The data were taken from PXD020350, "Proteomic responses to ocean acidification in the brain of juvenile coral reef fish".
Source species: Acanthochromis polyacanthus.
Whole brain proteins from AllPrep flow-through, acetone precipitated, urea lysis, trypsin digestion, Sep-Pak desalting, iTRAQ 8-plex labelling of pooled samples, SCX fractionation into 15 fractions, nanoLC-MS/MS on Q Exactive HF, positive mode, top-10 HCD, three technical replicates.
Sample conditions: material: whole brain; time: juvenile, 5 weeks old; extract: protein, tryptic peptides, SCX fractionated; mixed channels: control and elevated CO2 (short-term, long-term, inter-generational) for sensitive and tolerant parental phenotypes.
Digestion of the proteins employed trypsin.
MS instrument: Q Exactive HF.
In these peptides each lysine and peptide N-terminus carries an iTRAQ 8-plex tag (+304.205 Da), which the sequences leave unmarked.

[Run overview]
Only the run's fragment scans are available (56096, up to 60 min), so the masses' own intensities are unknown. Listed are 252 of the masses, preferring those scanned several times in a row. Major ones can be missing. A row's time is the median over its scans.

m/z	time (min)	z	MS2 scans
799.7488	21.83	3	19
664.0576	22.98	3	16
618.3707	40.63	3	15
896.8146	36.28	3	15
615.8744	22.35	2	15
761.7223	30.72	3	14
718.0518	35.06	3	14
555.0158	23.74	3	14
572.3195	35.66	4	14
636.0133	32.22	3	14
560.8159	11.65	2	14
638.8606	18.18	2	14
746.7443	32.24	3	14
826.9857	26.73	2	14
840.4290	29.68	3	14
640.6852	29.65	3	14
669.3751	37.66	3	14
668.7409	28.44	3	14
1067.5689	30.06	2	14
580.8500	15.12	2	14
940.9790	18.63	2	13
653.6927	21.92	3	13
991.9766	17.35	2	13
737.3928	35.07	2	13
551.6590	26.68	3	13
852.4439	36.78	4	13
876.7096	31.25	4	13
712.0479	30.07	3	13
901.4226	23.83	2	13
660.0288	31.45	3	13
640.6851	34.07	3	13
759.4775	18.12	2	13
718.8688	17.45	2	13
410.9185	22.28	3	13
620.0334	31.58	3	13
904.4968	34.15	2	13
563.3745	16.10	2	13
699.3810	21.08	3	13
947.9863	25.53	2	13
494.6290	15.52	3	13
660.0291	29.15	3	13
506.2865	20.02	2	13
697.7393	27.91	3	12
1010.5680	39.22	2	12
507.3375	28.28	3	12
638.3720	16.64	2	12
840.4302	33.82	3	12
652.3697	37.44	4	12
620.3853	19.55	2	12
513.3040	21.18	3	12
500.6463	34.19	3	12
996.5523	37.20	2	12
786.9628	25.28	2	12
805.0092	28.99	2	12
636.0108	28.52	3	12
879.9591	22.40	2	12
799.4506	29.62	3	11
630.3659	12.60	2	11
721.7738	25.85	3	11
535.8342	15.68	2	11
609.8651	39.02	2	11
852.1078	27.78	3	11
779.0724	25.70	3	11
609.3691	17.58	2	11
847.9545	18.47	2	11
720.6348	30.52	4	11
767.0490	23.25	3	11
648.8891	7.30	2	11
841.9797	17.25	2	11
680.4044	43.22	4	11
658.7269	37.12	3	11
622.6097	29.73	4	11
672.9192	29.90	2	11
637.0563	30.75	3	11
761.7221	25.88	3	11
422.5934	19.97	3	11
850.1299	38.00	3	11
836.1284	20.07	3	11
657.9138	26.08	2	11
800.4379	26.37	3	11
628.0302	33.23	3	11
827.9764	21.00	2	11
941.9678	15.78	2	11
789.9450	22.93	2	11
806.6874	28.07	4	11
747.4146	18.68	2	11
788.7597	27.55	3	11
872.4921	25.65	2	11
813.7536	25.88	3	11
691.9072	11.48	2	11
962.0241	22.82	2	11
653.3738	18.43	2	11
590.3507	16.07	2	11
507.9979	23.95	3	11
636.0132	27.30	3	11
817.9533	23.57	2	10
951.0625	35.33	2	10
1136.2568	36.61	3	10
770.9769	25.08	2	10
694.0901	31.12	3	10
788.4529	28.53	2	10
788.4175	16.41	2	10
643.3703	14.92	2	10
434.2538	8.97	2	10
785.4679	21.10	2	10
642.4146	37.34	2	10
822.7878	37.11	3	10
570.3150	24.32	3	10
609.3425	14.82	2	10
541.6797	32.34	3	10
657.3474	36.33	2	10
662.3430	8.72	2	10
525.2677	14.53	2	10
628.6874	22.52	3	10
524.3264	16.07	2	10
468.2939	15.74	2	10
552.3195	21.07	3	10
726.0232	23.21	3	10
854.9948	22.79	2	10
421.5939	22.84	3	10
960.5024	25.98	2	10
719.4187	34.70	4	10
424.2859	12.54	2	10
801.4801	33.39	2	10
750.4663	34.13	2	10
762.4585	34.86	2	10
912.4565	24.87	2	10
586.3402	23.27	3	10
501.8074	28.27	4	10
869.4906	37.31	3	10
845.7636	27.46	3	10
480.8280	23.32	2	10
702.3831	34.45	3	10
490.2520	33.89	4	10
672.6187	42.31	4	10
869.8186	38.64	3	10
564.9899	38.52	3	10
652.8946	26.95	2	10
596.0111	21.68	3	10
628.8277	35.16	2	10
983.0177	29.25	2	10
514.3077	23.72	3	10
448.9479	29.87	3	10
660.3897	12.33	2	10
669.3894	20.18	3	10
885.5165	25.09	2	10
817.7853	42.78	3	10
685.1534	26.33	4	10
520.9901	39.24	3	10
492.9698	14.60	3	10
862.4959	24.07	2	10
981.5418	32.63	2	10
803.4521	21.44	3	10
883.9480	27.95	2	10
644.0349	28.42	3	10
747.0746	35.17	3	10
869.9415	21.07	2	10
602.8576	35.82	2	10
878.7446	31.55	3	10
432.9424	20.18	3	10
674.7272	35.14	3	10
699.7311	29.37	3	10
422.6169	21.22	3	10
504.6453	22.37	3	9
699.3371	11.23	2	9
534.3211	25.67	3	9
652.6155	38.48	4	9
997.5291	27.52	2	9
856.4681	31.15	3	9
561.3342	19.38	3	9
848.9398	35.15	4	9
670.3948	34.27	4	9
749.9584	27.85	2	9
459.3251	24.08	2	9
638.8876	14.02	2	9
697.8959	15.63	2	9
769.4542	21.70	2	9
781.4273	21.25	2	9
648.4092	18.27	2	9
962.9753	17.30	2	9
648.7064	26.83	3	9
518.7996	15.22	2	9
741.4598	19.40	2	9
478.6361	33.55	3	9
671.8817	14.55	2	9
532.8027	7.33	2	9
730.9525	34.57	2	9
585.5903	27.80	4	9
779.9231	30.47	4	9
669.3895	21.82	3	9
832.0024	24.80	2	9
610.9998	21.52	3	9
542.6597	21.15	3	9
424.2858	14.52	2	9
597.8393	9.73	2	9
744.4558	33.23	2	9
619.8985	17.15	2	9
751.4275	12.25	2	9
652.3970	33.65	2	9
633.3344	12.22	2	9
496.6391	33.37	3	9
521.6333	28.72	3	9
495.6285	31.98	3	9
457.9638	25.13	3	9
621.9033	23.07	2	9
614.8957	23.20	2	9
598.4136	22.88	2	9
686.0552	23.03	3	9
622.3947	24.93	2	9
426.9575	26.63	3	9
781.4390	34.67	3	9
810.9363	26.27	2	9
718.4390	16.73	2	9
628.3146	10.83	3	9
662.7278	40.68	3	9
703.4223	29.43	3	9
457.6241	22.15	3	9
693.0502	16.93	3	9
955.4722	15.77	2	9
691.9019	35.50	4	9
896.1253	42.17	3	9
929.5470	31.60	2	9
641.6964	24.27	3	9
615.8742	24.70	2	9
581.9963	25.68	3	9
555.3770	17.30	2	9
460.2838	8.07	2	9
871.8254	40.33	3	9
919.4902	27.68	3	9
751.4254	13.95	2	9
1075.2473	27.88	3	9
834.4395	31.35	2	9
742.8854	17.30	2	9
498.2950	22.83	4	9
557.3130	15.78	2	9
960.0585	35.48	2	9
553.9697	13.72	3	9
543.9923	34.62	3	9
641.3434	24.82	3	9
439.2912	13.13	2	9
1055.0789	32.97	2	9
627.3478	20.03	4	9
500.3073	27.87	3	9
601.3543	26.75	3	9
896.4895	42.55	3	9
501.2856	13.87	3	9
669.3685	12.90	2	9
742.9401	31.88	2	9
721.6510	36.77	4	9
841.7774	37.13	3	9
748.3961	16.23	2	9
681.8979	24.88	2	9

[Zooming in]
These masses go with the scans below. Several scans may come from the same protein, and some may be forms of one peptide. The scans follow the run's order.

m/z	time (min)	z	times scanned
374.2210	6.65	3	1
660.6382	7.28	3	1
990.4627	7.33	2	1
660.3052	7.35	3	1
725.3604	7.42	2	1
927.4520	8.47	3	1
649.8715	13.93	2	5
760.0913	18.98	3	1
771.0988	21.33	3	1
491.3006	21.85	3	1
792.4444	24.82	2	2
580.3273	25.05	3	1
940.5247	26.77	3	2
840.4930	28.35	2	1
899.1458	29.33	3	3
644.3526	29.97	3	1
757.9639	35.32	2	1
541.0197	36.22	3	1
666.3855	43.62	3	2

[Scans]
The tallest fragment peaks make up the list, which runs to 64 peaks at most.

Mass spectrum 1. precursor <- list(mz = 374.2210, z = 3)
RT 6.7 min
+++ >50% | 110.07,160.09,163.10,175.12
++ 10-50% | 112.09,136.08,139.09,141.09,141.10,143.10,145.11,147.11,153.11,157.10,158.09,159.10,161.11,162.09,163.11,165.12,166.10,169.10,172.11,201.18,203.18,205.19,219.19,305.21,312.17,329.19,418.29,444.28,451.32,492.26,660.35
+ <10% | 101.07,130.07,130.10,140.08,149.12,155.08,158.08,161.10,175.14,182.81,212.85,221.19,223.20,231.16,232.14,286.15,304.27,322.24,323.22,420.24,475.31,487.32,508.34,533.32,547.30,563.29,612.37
Fragment annotation:
- y1+ +R, 175.12
- y2+ +G, 232.14
- y3+ +P, 329.19
- y4+ +Y, 492.26
- y5+ +A, 563.29
- y6+ +P, 660.35
- y1-NH3+, 158.09
- y3-NH3+, 312.17
- b3-NH3+, 612.37
- Imm-R-NH3, 112.09
- Imm-Y, 136.08
Best candidate: RPAYPGR
Match confidence: high, 99%
Competing matches: nothing close
Source protein: Y box binding protein 1 (A0A3Q1FE68)

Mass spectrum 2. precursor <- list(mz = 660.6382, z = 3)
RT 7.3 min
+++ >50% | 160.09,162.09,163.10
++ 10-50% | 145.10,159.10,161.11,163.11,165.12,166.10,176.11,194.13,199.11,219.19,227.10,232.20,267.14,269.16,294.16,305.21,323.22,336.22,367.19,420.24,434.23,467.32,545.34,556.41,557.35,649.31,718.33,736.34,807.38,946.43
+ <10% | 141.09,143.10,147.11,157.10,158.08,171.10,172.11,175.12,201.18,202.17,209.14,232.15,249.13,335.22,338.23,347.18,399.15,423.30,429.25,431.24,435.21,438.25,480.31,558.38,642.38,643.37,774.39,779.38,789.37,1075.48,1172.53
Fragment annotation:
- y1+ +R, 175.12
- y3+ +QQ, 431.24
- y6+ +SQQ, 774.39
- y8+ +GD, 946.43
- y9+ +E, 1075.48
- y10+ +P, 1172.53
- b1+ +D, 420.24
- b4+ +GGD, 649.31
- b5+ +S, 736.34
- b6+ +A, 807.38
- b5-H2O+, 718.33
- b6-H2O+, 789.37
- a6+, 779.38
- whole tag, 305.21
Best candidate: DGGDSAPEGDSQQQQR selected as M+1
Match confidence: fairly high, 90%
Competing matches: nothing close
Source protein: Y box binding protein 1 (A0A3Q1FE68)

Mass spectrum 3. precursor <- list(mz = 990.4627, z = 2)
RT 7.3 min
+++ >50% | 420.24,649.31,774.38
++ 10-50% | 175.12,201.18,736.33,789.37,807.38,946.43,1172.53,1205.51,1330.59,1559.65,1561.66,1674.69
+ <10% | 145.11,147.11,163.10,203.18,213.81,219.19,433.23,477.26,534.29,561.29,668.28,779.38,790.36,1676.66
Fragment annotation:
- y1+ +R, 175.12
- y6+, 774.38
- y8+ +GD, 946.43
- y10+ +PE, 1172.53
- y12+ +SA, 1330.59
- y15+ +GGD, 1559.65
- b1+ +D, 420.24
- b2+ +G, 477.26
- b3+ +G, 534.29
- b4+ +D, 649.31
- b5+ +S, 736.33
- b6+ +A, 807.38
- b10+, 1205.51
- b6-H2O+, 789.37
- a6+, 779.38
Best candidate: DGGDSAPEGDSQQQQR selected as M+1
Match confidence: fairly high, 90%
Competing matches: nothing close
Source protein: Y box binding protein 1 (A0A3Q1FE68)

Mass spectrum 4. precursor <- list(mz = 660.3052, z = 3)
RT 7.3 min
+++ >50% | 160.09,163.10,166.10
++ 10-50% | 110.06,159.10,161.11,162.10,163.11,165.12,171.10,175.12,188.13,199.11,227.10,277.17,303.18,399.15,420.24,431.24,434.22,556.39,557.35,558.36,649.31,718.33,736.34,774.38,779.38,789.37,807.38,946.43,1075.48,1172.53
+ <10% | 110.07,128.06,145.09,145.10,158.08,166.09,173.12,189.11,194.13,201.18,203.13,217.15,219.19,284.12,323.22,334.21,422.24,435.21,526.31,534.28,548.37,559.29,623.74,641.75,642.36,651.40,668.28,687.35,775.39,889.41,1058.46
Fragment annotation:
- y1+ +R, 175.12
- y2+ +Q, 303.18
- y3+ +Q, 431.24
- y4+ +Q, 559.29
- y5+ +Q, 687.35
- y6+ +S, 774.38
- y7+ +D, 889.41
- y8+ +G, 946.43
- y9+ +E, 1075.48
- y10+ +P, 1172.53
- b1+ +D, 420.24
- b3+ +GG, 534.28
- b4+ +D, 649.31
- b5+ +S, 736.34
- b6+ +A, 807.38
- y9-NH3+, 1058.46
- b5-H2O+, 718.33
- b6-H2O+, 789.37
- a6+, 779.38
- int. PEG, 284.12
- int. PEGD, 399.15
Best candidate: DGGDSAPEGDSQQQQR
Match confidence: high, 99%
Competing matches: nothing close
Source protein: Y box binding protein 1 (A0A3Q1FE68)

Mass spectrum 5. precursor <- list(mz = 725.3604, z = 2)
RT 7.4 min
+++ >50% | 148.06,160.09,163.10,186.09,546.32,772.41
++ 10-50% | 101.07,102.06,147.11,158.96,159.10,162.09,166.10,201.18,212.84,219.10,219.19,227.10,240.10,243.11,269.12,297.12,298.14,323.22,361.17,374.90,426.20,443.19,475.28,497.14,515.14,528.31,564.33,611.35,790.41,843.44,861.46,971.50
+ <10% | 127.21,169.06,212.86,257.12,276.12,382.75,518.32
Fragment annotation:
- y1+ +E, 148.06
- y2+ +A, 219.10
- y3+ +G, 276.12
- b3+ +TSA, 564.33
- b6+ +PEA, 861.46
- y5-H2O+, 443.19
- b2-H2O+, 475.28
- b3-H2O+, 546.32
- b5-H2O+, 772.41
- b7-H2O+, 971.50
- int. GGA, 186.09
- int. QGG, 243.11
- int. APE, 298.14
- int. PEAQ, 426.20
- Imm-Q, 101.07
- Imm-E, 102.06
Best candidate: TSAPEAQQGGAE
Match confidence: high, 99%
Competing matches: nothing close
Source protein: Y box binding protein 1 (A0A3Q1FE68)

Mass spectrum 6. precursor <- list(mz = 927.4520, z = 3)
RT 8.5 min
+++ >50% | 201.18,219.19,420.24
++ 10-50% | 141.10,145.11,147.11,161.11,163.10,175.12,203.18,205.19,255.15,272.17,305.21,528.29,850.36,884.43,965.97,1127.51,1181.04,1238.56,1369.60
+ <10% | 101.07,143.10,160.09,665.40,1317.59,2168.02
Fragment annotation:
- y1+ +R, 175.12
- y2+ +P, 272.17
- y4+ +QQ, 528.29
- y8+, 884.43
- y11+ +GGE, 1127.51
- y13+ +NQ, 1369.60
- y15++ +KE, 965.97
- y19++, 1181.04
- b1+ +D, 420.24
- b5+, 850.36
- y2-NH3+, 255.15
- y12-NH3+, 1238.56
- Imm-Q, 101.07
- whole tag, 305.21
Best candidate: DGEEDKENQGGEGGQNQQPR
Match confidence: fairly high, 90%
Competing matches: nothing close
Source protein: Y box binding protein 1 (A0A3Q1FE68)

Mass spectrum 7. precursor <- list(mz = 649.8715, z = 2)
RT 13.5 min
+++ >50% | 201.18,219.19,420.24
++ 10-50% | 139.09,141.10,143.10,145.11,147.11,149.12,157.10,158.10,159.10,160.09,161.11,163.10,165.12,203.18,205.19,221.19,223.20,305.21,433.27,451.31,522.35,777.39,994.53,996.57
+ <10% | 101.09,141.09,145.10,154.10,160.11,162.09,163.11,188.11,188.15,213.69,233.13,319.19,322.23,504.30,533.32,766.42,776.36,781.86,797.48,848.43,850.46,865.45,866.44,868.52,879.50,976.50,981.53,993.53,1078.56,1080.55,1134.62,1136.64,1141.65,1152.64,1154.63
Fragment annotation: no ion series assigned
Best candidate: unknown

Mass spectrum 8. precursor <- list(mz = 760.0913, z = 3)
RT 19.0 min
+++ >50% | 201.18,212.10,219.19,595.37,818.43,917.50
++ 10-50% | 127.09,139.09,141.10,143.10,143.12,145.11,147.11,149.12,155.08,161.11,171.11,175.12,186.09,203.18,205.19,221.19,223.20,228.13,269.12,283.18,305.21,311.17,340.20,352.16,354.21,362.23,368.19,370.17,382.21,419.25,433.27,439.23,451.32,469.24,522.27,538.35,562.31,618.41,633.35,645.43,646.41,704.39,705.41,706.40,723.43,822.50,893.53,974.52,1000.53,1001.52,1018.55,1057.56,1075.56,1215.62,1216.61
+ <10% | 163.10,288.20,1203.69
Fragment annotation:
- y1+ +K, 451.32
- y2+ +S, 538.35
- y3+ +G, 595.37
- y4+ +Q, 723.43
- y5+ +V, 822.50
- y6+ +A, 893.53
- y10+, 1203.69
- b1+ +G, 362.23
- b2+ +A, 433.27
- b3+ +E, 562.31
- b4+ +A, 633.35
- b5+ +A, 704.39
- b6+ +N, 818.43
- b7+ +V, 917.50
- b8+ +T, 1018.55
- b9+ +G, 1075.56
- y4-NH3+, 706.40
- b8-H2O+, 1000.53
- b8-NH3+, 1001.52
- b9-H2O+, 1057.56
- int. GP-CO, 127.09
- int. VA-CO, 143.12
- int. GP, 155.08
- int. VA, 171.11
- int. AN, 186.09
- int. GPG, 212.10
- int. VQ, 228.13
- int. GPGG, 269.12
- int. PGGV, 311.17
- int. PGGVA, 382.21
- whole tag, 305.21
Best candidate: GAEAANVTGPGGVAVQGSK
Match confidence: high, 99%
Competing matches: nothing close
Source protein: Y box binding protein 1 (A0A3Q1FE68)

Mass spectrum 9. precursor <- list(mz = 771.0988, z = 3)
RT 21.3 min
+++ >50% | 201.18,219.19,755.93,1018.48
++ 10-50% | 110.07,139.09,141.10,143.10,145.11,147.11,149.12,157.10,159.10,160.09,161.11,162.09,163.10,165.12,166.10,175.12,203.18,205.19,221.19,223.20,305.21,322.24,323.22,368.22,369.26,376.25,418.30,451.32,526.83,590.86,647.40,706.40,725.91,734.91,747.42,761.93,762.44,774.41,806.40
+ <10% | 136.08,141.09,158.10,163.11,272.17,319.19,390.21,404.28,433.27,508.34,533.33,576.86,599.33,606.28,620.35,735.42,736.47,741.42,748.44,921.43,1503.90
Fragment annotation:
- y1+ +R, 175.12
- y3+ +NT, 390.21
- y5+ +SE, 606.28
- y7+ +SI, 806.40
- y8+ +D, 921.43
- y9+ +P, 1018.48
- b1++ +K, 369.26
- b4++ +SLD, 526.83
- b5++ +Q, 590.86
- b6++ +I, 647.40
- whole tag, 305.21
Best candidate: KSLDQIPDSISENTR
Match confidence: fairly high, 90%
Competing matches: nothing close
Source protein: Leucine rich repeat containing 4Bb (A0A3Q1GVV6)

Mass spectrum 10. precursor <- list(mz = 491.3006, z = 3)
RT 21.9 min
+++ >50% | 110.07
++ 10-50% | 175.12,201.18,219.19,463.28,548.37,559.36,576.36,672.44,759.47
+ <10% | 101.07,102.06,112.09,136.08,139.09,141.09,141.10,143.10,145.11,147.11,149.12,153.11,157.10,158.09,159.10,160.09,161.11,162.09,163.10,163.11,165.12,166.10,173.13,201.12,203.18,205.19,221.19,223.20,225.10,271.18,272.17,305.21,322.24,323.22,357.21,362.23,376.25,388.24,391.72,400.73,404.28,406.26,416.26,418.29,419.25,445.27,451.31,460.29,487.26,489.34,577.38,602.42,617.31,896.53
Fragment annotation:
- y1+ +R, 175.12
- y4+ +TAL, 460.29
- y5+ +V, 559.36
- y6+ +L, 672.44
- y7+ +S, 759.47
- y8+ +H, 896.53
- b1+ +T, 406.26
- b2+ +G, 463.28
- b3+ +I, 576.36
- b4++ +H, 357.21
- b5++ +S, 400.73
- y1-NH3+, 158.09
- y2-NH3+, 271.18
- b2-H2O+, 445.27
- b5-H2O++, 391.72
- a3+, 548.37
- int. SL-CO, 173.13
- int. SL, 201.12
- int. HS, 225.10
- Imm-H, 110.07
- Imm-R-NH3, 112.09
- whole tag, 305.21
Best candidate: TGIHSLVTALR
Match confidence: high, 99%
Competing matches: nothing close
Source protein: Chromosome 11 open reading frame 54 (A0A3Q1F9R5)

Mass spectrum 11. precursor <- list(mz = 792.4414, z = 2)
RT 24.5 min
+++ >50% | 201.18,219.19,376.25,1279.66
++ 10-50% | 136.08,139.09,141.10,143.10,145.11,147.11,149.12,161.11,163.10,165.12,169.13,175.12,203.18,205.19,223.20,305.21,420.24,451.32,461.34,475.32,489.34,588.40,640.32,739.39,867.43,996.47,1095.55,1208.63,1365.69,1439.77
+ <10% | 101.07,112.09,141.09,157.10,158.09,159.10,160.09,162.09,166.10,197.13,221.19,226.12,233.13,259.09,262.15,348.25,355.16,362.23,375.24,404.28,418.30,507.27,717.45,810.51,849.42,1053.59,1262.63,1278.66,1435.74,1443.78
Fragment annotation:
- y1+ +R, 175.12
- y2+ +S, 262.15
- y7+, 867.43
- y8+ +E, 996.47
- y9+ +V, 1095.55
- y10+ +L, 1208.63
- b1+ +A, 376.25
- b2+ +L, 489.34
- b3+ +V, 588.40
- b4+ +E, 717.45
- y1-NH3+, 158.09
- y7-H2O+, 849.42
- a1+, 348.25
- a2+, 461.34
- Imm-Q, 101.07
- Imm-R-NH3, 112.09
- Imm-Y, 136.08
Best candidate: ALVESYQNLSR
Match confidence: high, 99%
Competing matches: nothing close
Source protein: Abl-interactor 1b (A0A3Q1FKL8)

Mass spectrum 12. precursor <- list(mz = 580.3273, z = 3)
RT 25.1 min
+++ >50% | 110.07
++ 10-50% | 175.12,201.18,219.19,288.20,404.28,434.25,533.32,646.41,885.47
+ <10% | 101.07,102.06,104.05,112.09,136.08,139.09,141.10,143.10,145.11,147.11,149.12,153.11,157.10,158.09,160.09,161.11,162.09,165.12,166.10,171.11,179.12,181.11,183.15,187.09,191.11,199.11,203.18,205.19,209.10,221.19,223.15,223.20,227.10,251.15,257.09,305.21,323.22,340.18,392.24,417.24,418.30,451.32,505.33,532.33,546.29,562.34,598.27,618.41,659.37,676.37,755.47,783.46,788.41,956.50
Fragment annotation:
- y1+ +R, 175.12
- y2+ +L, 288.20
- y3+ +E, 417.24
- y4+ +E, 546.29
- y5+ +L, 659.37
- y6+ +E, 788.41
- y7+ +P, 885.47
- y8+ +A, 956.50
- b1+ +V, 404.28
- b2+ +E, 533.32
- b3+ +L, 646.41
- b4+ +H, 783.46
- b4++, 392.24
- y1-NH3+, 158.09
- a2+, 505.33
- a3+, 618.41
- a4+, 755.47
- int. HA-CO, 181.11
- int. PE-CO, 199.11
- int. HA, 209.10
- int. LH-CO, 223.15
- int. PE, 227.10
- int. LH, 251.15
- int. PEL, 340.18
- int. PELEE, 598.27
- Imm-E, 102.06
- Imm-H, 110.07
- Imm-R-NH3, 112.09
- whole tag, 305.21
Best candidate: VELHAPELEELR
Match confidence: high, 99%
Competing matches: nothing close
Source protein: Chromosome 11 open reading frame 54 (A0A3Q1F9R5)

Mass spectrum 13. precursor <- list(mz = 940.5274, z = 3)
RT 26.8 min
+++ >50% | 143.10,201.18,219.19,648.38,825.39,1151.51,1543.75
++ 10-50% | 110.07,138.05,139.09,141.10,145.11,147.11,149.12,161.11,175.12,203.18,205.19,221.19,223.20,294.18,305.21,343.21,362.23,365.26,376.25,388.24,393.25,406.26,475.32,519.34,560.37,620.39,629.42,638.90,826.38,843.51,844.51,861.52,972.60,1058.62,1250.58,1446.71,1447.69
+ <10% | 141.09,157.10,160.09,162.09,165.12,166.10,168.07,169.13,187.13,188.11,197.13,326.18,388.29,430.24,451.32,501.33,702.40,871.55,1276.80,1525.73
Fragment annotation:
- y1+ +R, 175.12
- y3+ +PA, 343.21
- y4+ +S, 430.24
- y7+ +YMT, 825.39
- y10+ +PND, 1151.51
- y11+ +V, 1250.58
- y13+ +PV, 1446.71
- y14+ +P, 1543.75
- b1+ +T, 406.26
- b2+ +L, 519.34
- b3+ +E, 648.38
- b5+ +PV, 844.51
- b6+ +K, 1276.80
- b6++, 638.90
- y3-NH3+, 326.18
- y14-H2O+, 1525.73
- b2-H2O+, 501.33
- a3+, 620.39
- int. PPV, 294.18
- int. PPVV, 393.25
- whole tag, 305.21
Best candidate: TLEPVKPPVVPNDYMTSPAR
Match confidence: high, 99%
Competing matches: nothing close
Source protein: Abl-interactor 1b (A0A3Q1FKL8)

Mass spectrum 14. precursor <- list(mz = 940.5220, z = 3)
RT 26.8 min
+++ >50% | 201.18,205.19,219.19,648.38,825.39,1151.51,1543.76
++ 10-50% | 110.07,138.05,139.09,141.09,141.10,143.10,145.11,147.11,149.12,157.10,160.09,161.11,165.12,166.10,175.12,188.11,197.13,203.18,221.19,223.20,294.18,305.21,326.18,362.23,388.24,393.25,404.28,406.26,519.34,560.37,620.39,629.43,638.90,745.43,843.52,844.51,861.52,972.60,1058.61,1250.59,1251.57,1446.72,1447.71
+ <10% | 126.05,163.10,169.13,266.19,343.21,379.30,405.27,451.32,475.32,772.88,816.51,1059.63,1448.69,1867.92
Same precursor as scan 13 and at about the same time. The peaks in common include scan 13's b6++, y1+, y3+, y7+, y10+, y11+, y13+ and y14+.
Fragment annotation:
- y1+ +R, 175.12
- y3+ +PA, 343.21
- y7+, 825.39
- y10+ +PND, 1151.51
- y11+ +V, 1250.59
- y13+ +PV, 1446.72
- y14+ +P, 1543.76
- b1+ +T, 406.26
- b2+ +L, 519.34
- b3+ +E, 648.38
- b4+ +P, 745.43
- b5+ +V, 844.51
- b6++ +K, 638.90
- y3-NH3+, 326.18
- a3+, 620.39
- a5+, 816.51
- int. PPV, 294.18
- int. PPVV, 393.25
- whole tag, 305.21
Best candidate: TLEPVKPPVVPNDYMTSPAR
Match confidence: high, 99%
Competing matches: nothing close
Source protein: Abl-interactor 1b (A0A3Q1FKL8)

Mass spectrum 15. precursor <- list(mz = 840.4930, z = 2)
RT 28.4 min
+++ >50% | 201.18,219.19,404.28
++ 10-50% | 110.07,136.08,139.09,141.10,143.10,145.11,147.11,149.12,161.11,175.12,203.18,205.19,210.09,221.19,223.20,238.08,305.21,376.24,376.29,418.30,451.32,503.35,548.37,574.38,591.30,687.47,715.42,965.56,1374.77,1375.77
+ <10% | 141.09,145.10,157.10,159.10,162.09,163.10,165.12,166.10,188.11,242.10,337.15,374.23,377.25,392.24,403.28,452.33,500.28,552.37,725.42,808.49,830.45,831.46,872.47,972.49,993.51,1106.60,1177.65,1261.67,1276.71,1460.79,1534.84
Fragment annotation:
- y1+ +K, 451.32
- y2+ +T, 552.37
- y3+ +Y, 715.42
- y4+ +D, 830.45
- y5+ +Y, 993.51
- y6+ +I, 1106.60
- y7+ +A, 1177.65
- y8+ +V, 1276.71
- b1+ +V, 404.28
- b2+ +V, 503.35
- b3+ +A, 574.38
- b4+ +I, 687.47
- b6+ +YD, 965.56
- a1+, 376.29
- Imm-Y, 136.08
- whole tag, 305.21
Best candidate: VVAIYDYTK
Match confidence: high, 99%
Competing matches: nothing close
Source protein: Abl-interactor 1b (A0A3Q1FKL8)

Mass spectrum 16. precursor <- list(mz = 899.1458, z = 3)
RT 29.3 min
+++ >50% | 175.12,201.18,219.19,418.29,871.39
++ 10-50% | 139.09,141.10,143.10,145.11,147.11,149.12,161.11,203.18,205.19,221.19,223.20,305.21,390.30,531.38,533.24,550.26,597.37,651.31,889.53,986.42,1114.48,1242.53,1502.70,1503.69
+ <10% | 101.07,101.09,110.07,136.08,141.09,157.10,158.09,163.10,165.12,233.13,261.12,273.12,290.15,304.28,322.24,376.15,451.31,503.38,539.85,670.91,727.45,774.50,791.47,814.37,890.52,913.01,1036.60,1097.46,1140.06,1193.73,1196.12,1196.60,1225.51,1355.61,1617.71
Fragment annotation: no ion series assigned
Best candidate: not identified

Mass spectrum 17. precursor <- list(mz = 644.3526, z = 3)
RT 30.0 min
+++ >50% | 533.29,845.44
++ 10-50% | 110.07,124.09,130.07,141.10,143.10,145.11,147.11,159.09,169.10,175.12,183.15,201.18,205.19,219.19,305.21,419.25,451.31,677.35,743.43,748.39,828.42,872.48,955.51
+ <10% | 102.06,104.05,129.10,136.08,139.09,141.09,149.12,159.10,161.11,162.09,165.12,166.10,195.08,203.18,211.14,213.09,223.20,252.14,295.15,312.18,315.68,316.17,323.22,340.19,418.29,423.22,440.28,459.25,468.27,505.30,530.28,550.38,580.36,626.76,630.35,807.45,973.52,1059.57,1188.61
Fragment annotation:
- y1+ +R, 175.12
- y2+ +H, 312.18
- y3+ +F, 459.25
- y4+ +A, 530.28
- y5+ +F, 677.35
- y6+ +A, 748.39
- y7+ +P, 845.44
- y7++, 423.22
- y9+ +TL, 1059.57
- y10+ +E, 1188.61
- b1+ +N, 419.25
- b2+ +N, 533.29
- b3+ +P, 630.35
- b4+ +I, 743.43
- b5+ +E, 872.48
- b6+ +T, 973.52
- y2-NH3+, 295.15
- b6-H2O+, 955.51
- a2+, 505.30
- int. PA-CO, 141.10
- int. PA, 169.10
- int. PI-CO, 183.15
- int. PI, 211.14
- int. PAF, 316.17
- int. PIE, 340.19
- Imm-E, 102.06
- Imm-H, 110.07
- whole tag, 305.21
Best candidate: NNPIETLPAFAFHR
Match confidence: high, 99%
Competing matches: nothing close
Source protein: Leucine rich repeat containing 4Bb (A0A3Q1GVV6)

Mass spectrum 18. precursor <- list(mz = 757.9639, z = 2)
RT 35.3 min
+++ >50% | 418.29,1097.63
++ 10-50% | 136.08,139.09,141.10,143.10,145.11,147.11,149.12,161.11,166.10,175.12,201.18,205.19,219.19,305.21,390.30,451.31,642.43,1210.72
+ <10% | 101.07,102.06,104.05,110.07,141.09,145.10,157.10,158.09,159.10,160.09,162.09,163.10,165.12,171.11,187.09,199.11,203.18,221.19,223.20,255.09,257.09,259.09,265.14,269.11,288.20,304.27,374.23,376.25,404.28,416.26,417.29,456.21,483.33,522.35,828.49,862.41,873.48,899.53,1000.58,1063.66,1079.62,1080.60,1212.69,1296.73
Fragment annotation:
- y1+ +R, 175.12
- y2+ +I, 288.20
- y3+ +Q, 416.26
- y5+ +LL, 642.43
- y7+ +AD, 828.49
- y8+ +A, 899.53
- y9+ +T, 1000.58
- y10+ +P, 1097.63
- b1+ +L, 418.29
- y1-NH3+, 158.09
- y10-H2O+, 1079.62
- y10-NH3+, 1080.60
- a1+, 390.30
- int. PT-CO, 171.11
- int. PT, 199.11
- int. PTAAD, 456.21
- Imm-Q, 101.07
- whole tag, 305.21
Best candidate: LPTAADLLQIR
Match confidence: high, 99%
Competing matches: nothing close
Source protein: Phospholipid-transporting ATPase (A0A3Q1ECW8)

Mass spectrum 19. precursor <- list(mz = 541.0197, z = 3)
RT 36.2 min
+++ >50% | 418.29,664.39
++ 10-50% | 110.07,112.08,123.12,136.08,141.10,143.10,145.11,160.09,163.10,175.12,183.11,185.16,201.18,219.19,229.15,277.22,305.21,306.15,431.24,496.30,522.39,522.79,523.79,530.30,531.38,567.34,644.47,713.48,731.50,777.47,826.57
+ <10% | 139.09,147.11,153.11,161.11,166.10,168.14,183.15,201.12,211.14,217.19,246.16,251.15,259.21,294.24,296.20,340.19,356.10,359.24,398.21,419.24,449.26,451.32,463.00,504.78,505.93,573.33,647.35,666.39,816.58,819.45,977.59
Fragment annotation:
- y1+ +R, 175.12
- y2+ +A, 246.16
- y3+ +I, 359.24
- y4+ +H, 496.30
- y5+ +A, 567.34
- y6+ +P, 664.39
- y7+ +L, 777.47
- y9+ +SL, 977.59
- b1+ +L, 418.29
- b2+ +L, 531.38
- b3+ +L, 644.47
- b4+ +S, 731.50
- b4-H2O+, 713.48
- b5-H2O+, 826.57
- int. LS-H2O, 183.11
- int. LP-CO, 183.15
- int. LS, 201.12
- int. LP, 211.14
- int. HI, 251.15
- int. PAH, 306.15
- int. LPAH, 419.24
- Imm-H, 110.07
- whole tag, 305.21
Best candidate: LLLSLLPAHIAR
Match confidence: high, 99%
Competing matches: nothing close
Source protein: Adenylate cyclase type 2 (A0A3Q1F0M5)

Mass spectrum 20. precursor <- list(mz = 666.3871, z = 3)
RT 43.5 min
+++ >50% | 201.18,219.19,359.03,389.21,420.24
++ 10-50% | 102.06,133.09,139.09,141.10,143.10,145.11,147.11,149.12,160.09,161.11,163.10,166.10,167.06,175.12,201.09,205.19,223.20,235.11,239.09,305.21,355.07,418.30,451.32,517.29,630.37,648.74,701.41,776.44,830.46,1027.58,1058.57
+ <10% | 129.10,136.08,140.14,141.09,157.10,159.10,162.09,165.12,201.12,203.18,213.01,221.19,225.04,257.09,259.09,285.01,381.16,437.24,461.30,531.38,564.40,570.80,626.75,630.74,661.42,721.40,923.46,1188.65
Fragment annotation:
- b1+ +D, 420.24
- b2+ +P, 517.29
- b3+ +L, 630.37
- b4+ +A, 701.41
- b5+ +E, 830.46
- b7+ +LD, 1058.57
- Imm-E, 102.06
- whole tag, 305.21
Best candidate: DPLAELDLKDFL
Match confidence: low, 55%
Competing matches: nothing close
Source protein: ENTH domain-containing protein (A0A3Q1GNM8), if the peptide is right

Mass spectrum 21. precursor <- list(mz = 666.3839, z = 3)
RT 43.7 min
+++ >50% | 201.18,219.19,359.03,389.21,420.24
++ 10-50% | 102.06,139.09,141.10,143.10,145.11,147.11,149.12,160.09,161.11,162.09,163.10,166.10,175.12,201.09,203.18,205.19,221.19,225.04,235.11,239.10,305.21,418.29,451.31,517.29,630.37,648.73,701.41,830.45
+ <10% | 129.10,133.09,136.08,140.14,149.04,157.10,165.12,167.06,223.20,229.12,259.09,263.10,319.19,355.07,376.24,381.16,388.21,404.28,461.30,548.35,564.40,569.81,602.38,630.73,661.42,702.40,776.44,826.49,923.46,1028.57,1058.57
Fragment annotation:
- y4+, 826.49
- b1+ +D, 420.24
- b2+ +P, 517.29
- b3+ +L, 630.37
- b4+ +A, 701.41
- b5+ +E, 830.45
- b7+ +LD, 1058.57
- a3+, 602.38
- Imm-E, 102.06
- whole tag, 305.21
Best candidate: DPLAELDLKDFL
Match confidence: fairly high, 85%
Competing matches: nothing close
Source protein: ENTH domain-containing protein (A0A3Q1GNM8)

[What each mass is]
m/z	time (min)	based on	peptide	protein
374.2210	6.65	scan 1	RPAYPGR	Y box binding protein 1 (A0A3Q1FE68)
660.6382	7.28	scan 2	DGGDSAPEGDSQQQQR selected as M+1	Y box binding protein 1 (A0A3Q1FE68)
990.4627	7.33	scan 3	DGGDSAPEGDSQQQQR selected as M+1	Y box binding protein 1 (A0A3Q1FE68)
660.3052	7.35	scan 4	DGGDSAPEGDSQQQQR	Y box binding protein 1 (A0A3Q1FE68)
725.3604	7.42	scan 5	TSAPEAQQGGAE	Y box binding protein 1 (A0A3Q1FE68)
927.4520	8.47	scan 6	DGEEDKENQGGEGGQNQQPR	Y box binding protein 1 (A0A3Q1FE68)
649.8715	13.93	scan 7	not assigned	-
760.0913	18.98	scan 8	GAEAANVTGPGGVAVQGSK	Y box binding protein 1 (A0A3Q1FE68)
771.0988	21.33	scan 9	KSLDQIPDSISENTR	Leucine rich repeat containing 4Bb (A0A3Q1GVV6)
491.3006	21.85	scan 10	TGIHSLVTALR	Chromosome 11 open reading frame 54 (A0A3Q1F9R5)
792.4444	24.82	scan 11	ALVESYQNLSR	Abl-interactor 1b (A0A3Q1FKL8)
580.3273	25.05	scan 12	VELHAPELEELR	Chromosome 11 open reading frame 54 (A0A3Q1F9R5)
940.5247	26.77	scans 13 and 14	TLEPVKPPVVPNDYMTSPAR	Abl-interactor 1b (A0A3Q1FKL8)
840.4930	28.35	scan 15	VVAIYDYTK	Abl-interactor 1b (A0A3Q1FKL8)
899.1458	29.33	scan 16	not assigned	-
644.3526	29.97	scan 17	NNPIETLPAFAFHR	Leucine rich repeat containing 4Bb (A0A3Q1GVV6)
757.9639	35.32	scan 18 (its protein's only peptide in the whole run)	LPTAADLLQIR	Phospholipid-transporting ATPase (A0A3Q1ECW8) (rests on one peptide)
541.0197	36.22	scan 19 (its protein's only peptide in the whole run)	LLLSLLPAHIAR	Adenylate cyclase type 2 (A0A3Q1F0M5) (rests on one peptide)
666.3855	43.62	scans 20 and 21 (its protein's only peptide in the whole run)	DPLAELDLKDFL	ENTH domain-containing protein (A0A3Q1GNM8) (rests on one peptide)

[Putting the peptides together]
- Scans 1, 2, 3, 4, 5, 6 and 8: 5 peptides of Y box binding protein 1 (A0A3Q1FE68). These scans cover residues 100-118, 164-186, 236-255 and 294-305 of its 305 residues.
- Scans 9 and 17: 2 peptides of Leucine rich repeat containing 4Bb (A0A3Q1GVV6). These scans cover residues 57-71 and 149-162 of its 745 residues.
- Scans 10 and 12: 2 peptides of Chromosome 11 open reading frame 54 (A0A3Q1F9R5). These scans cover residues 10-21 and 183-193 of its 319 residues.
- Scans 11, 13, 14 and 15: 3 peptides of Abl-interactor 1b (A0A3Q1FKL8). These scans cover residues 18-28, 201-220 and 439-447 of its 496 residues.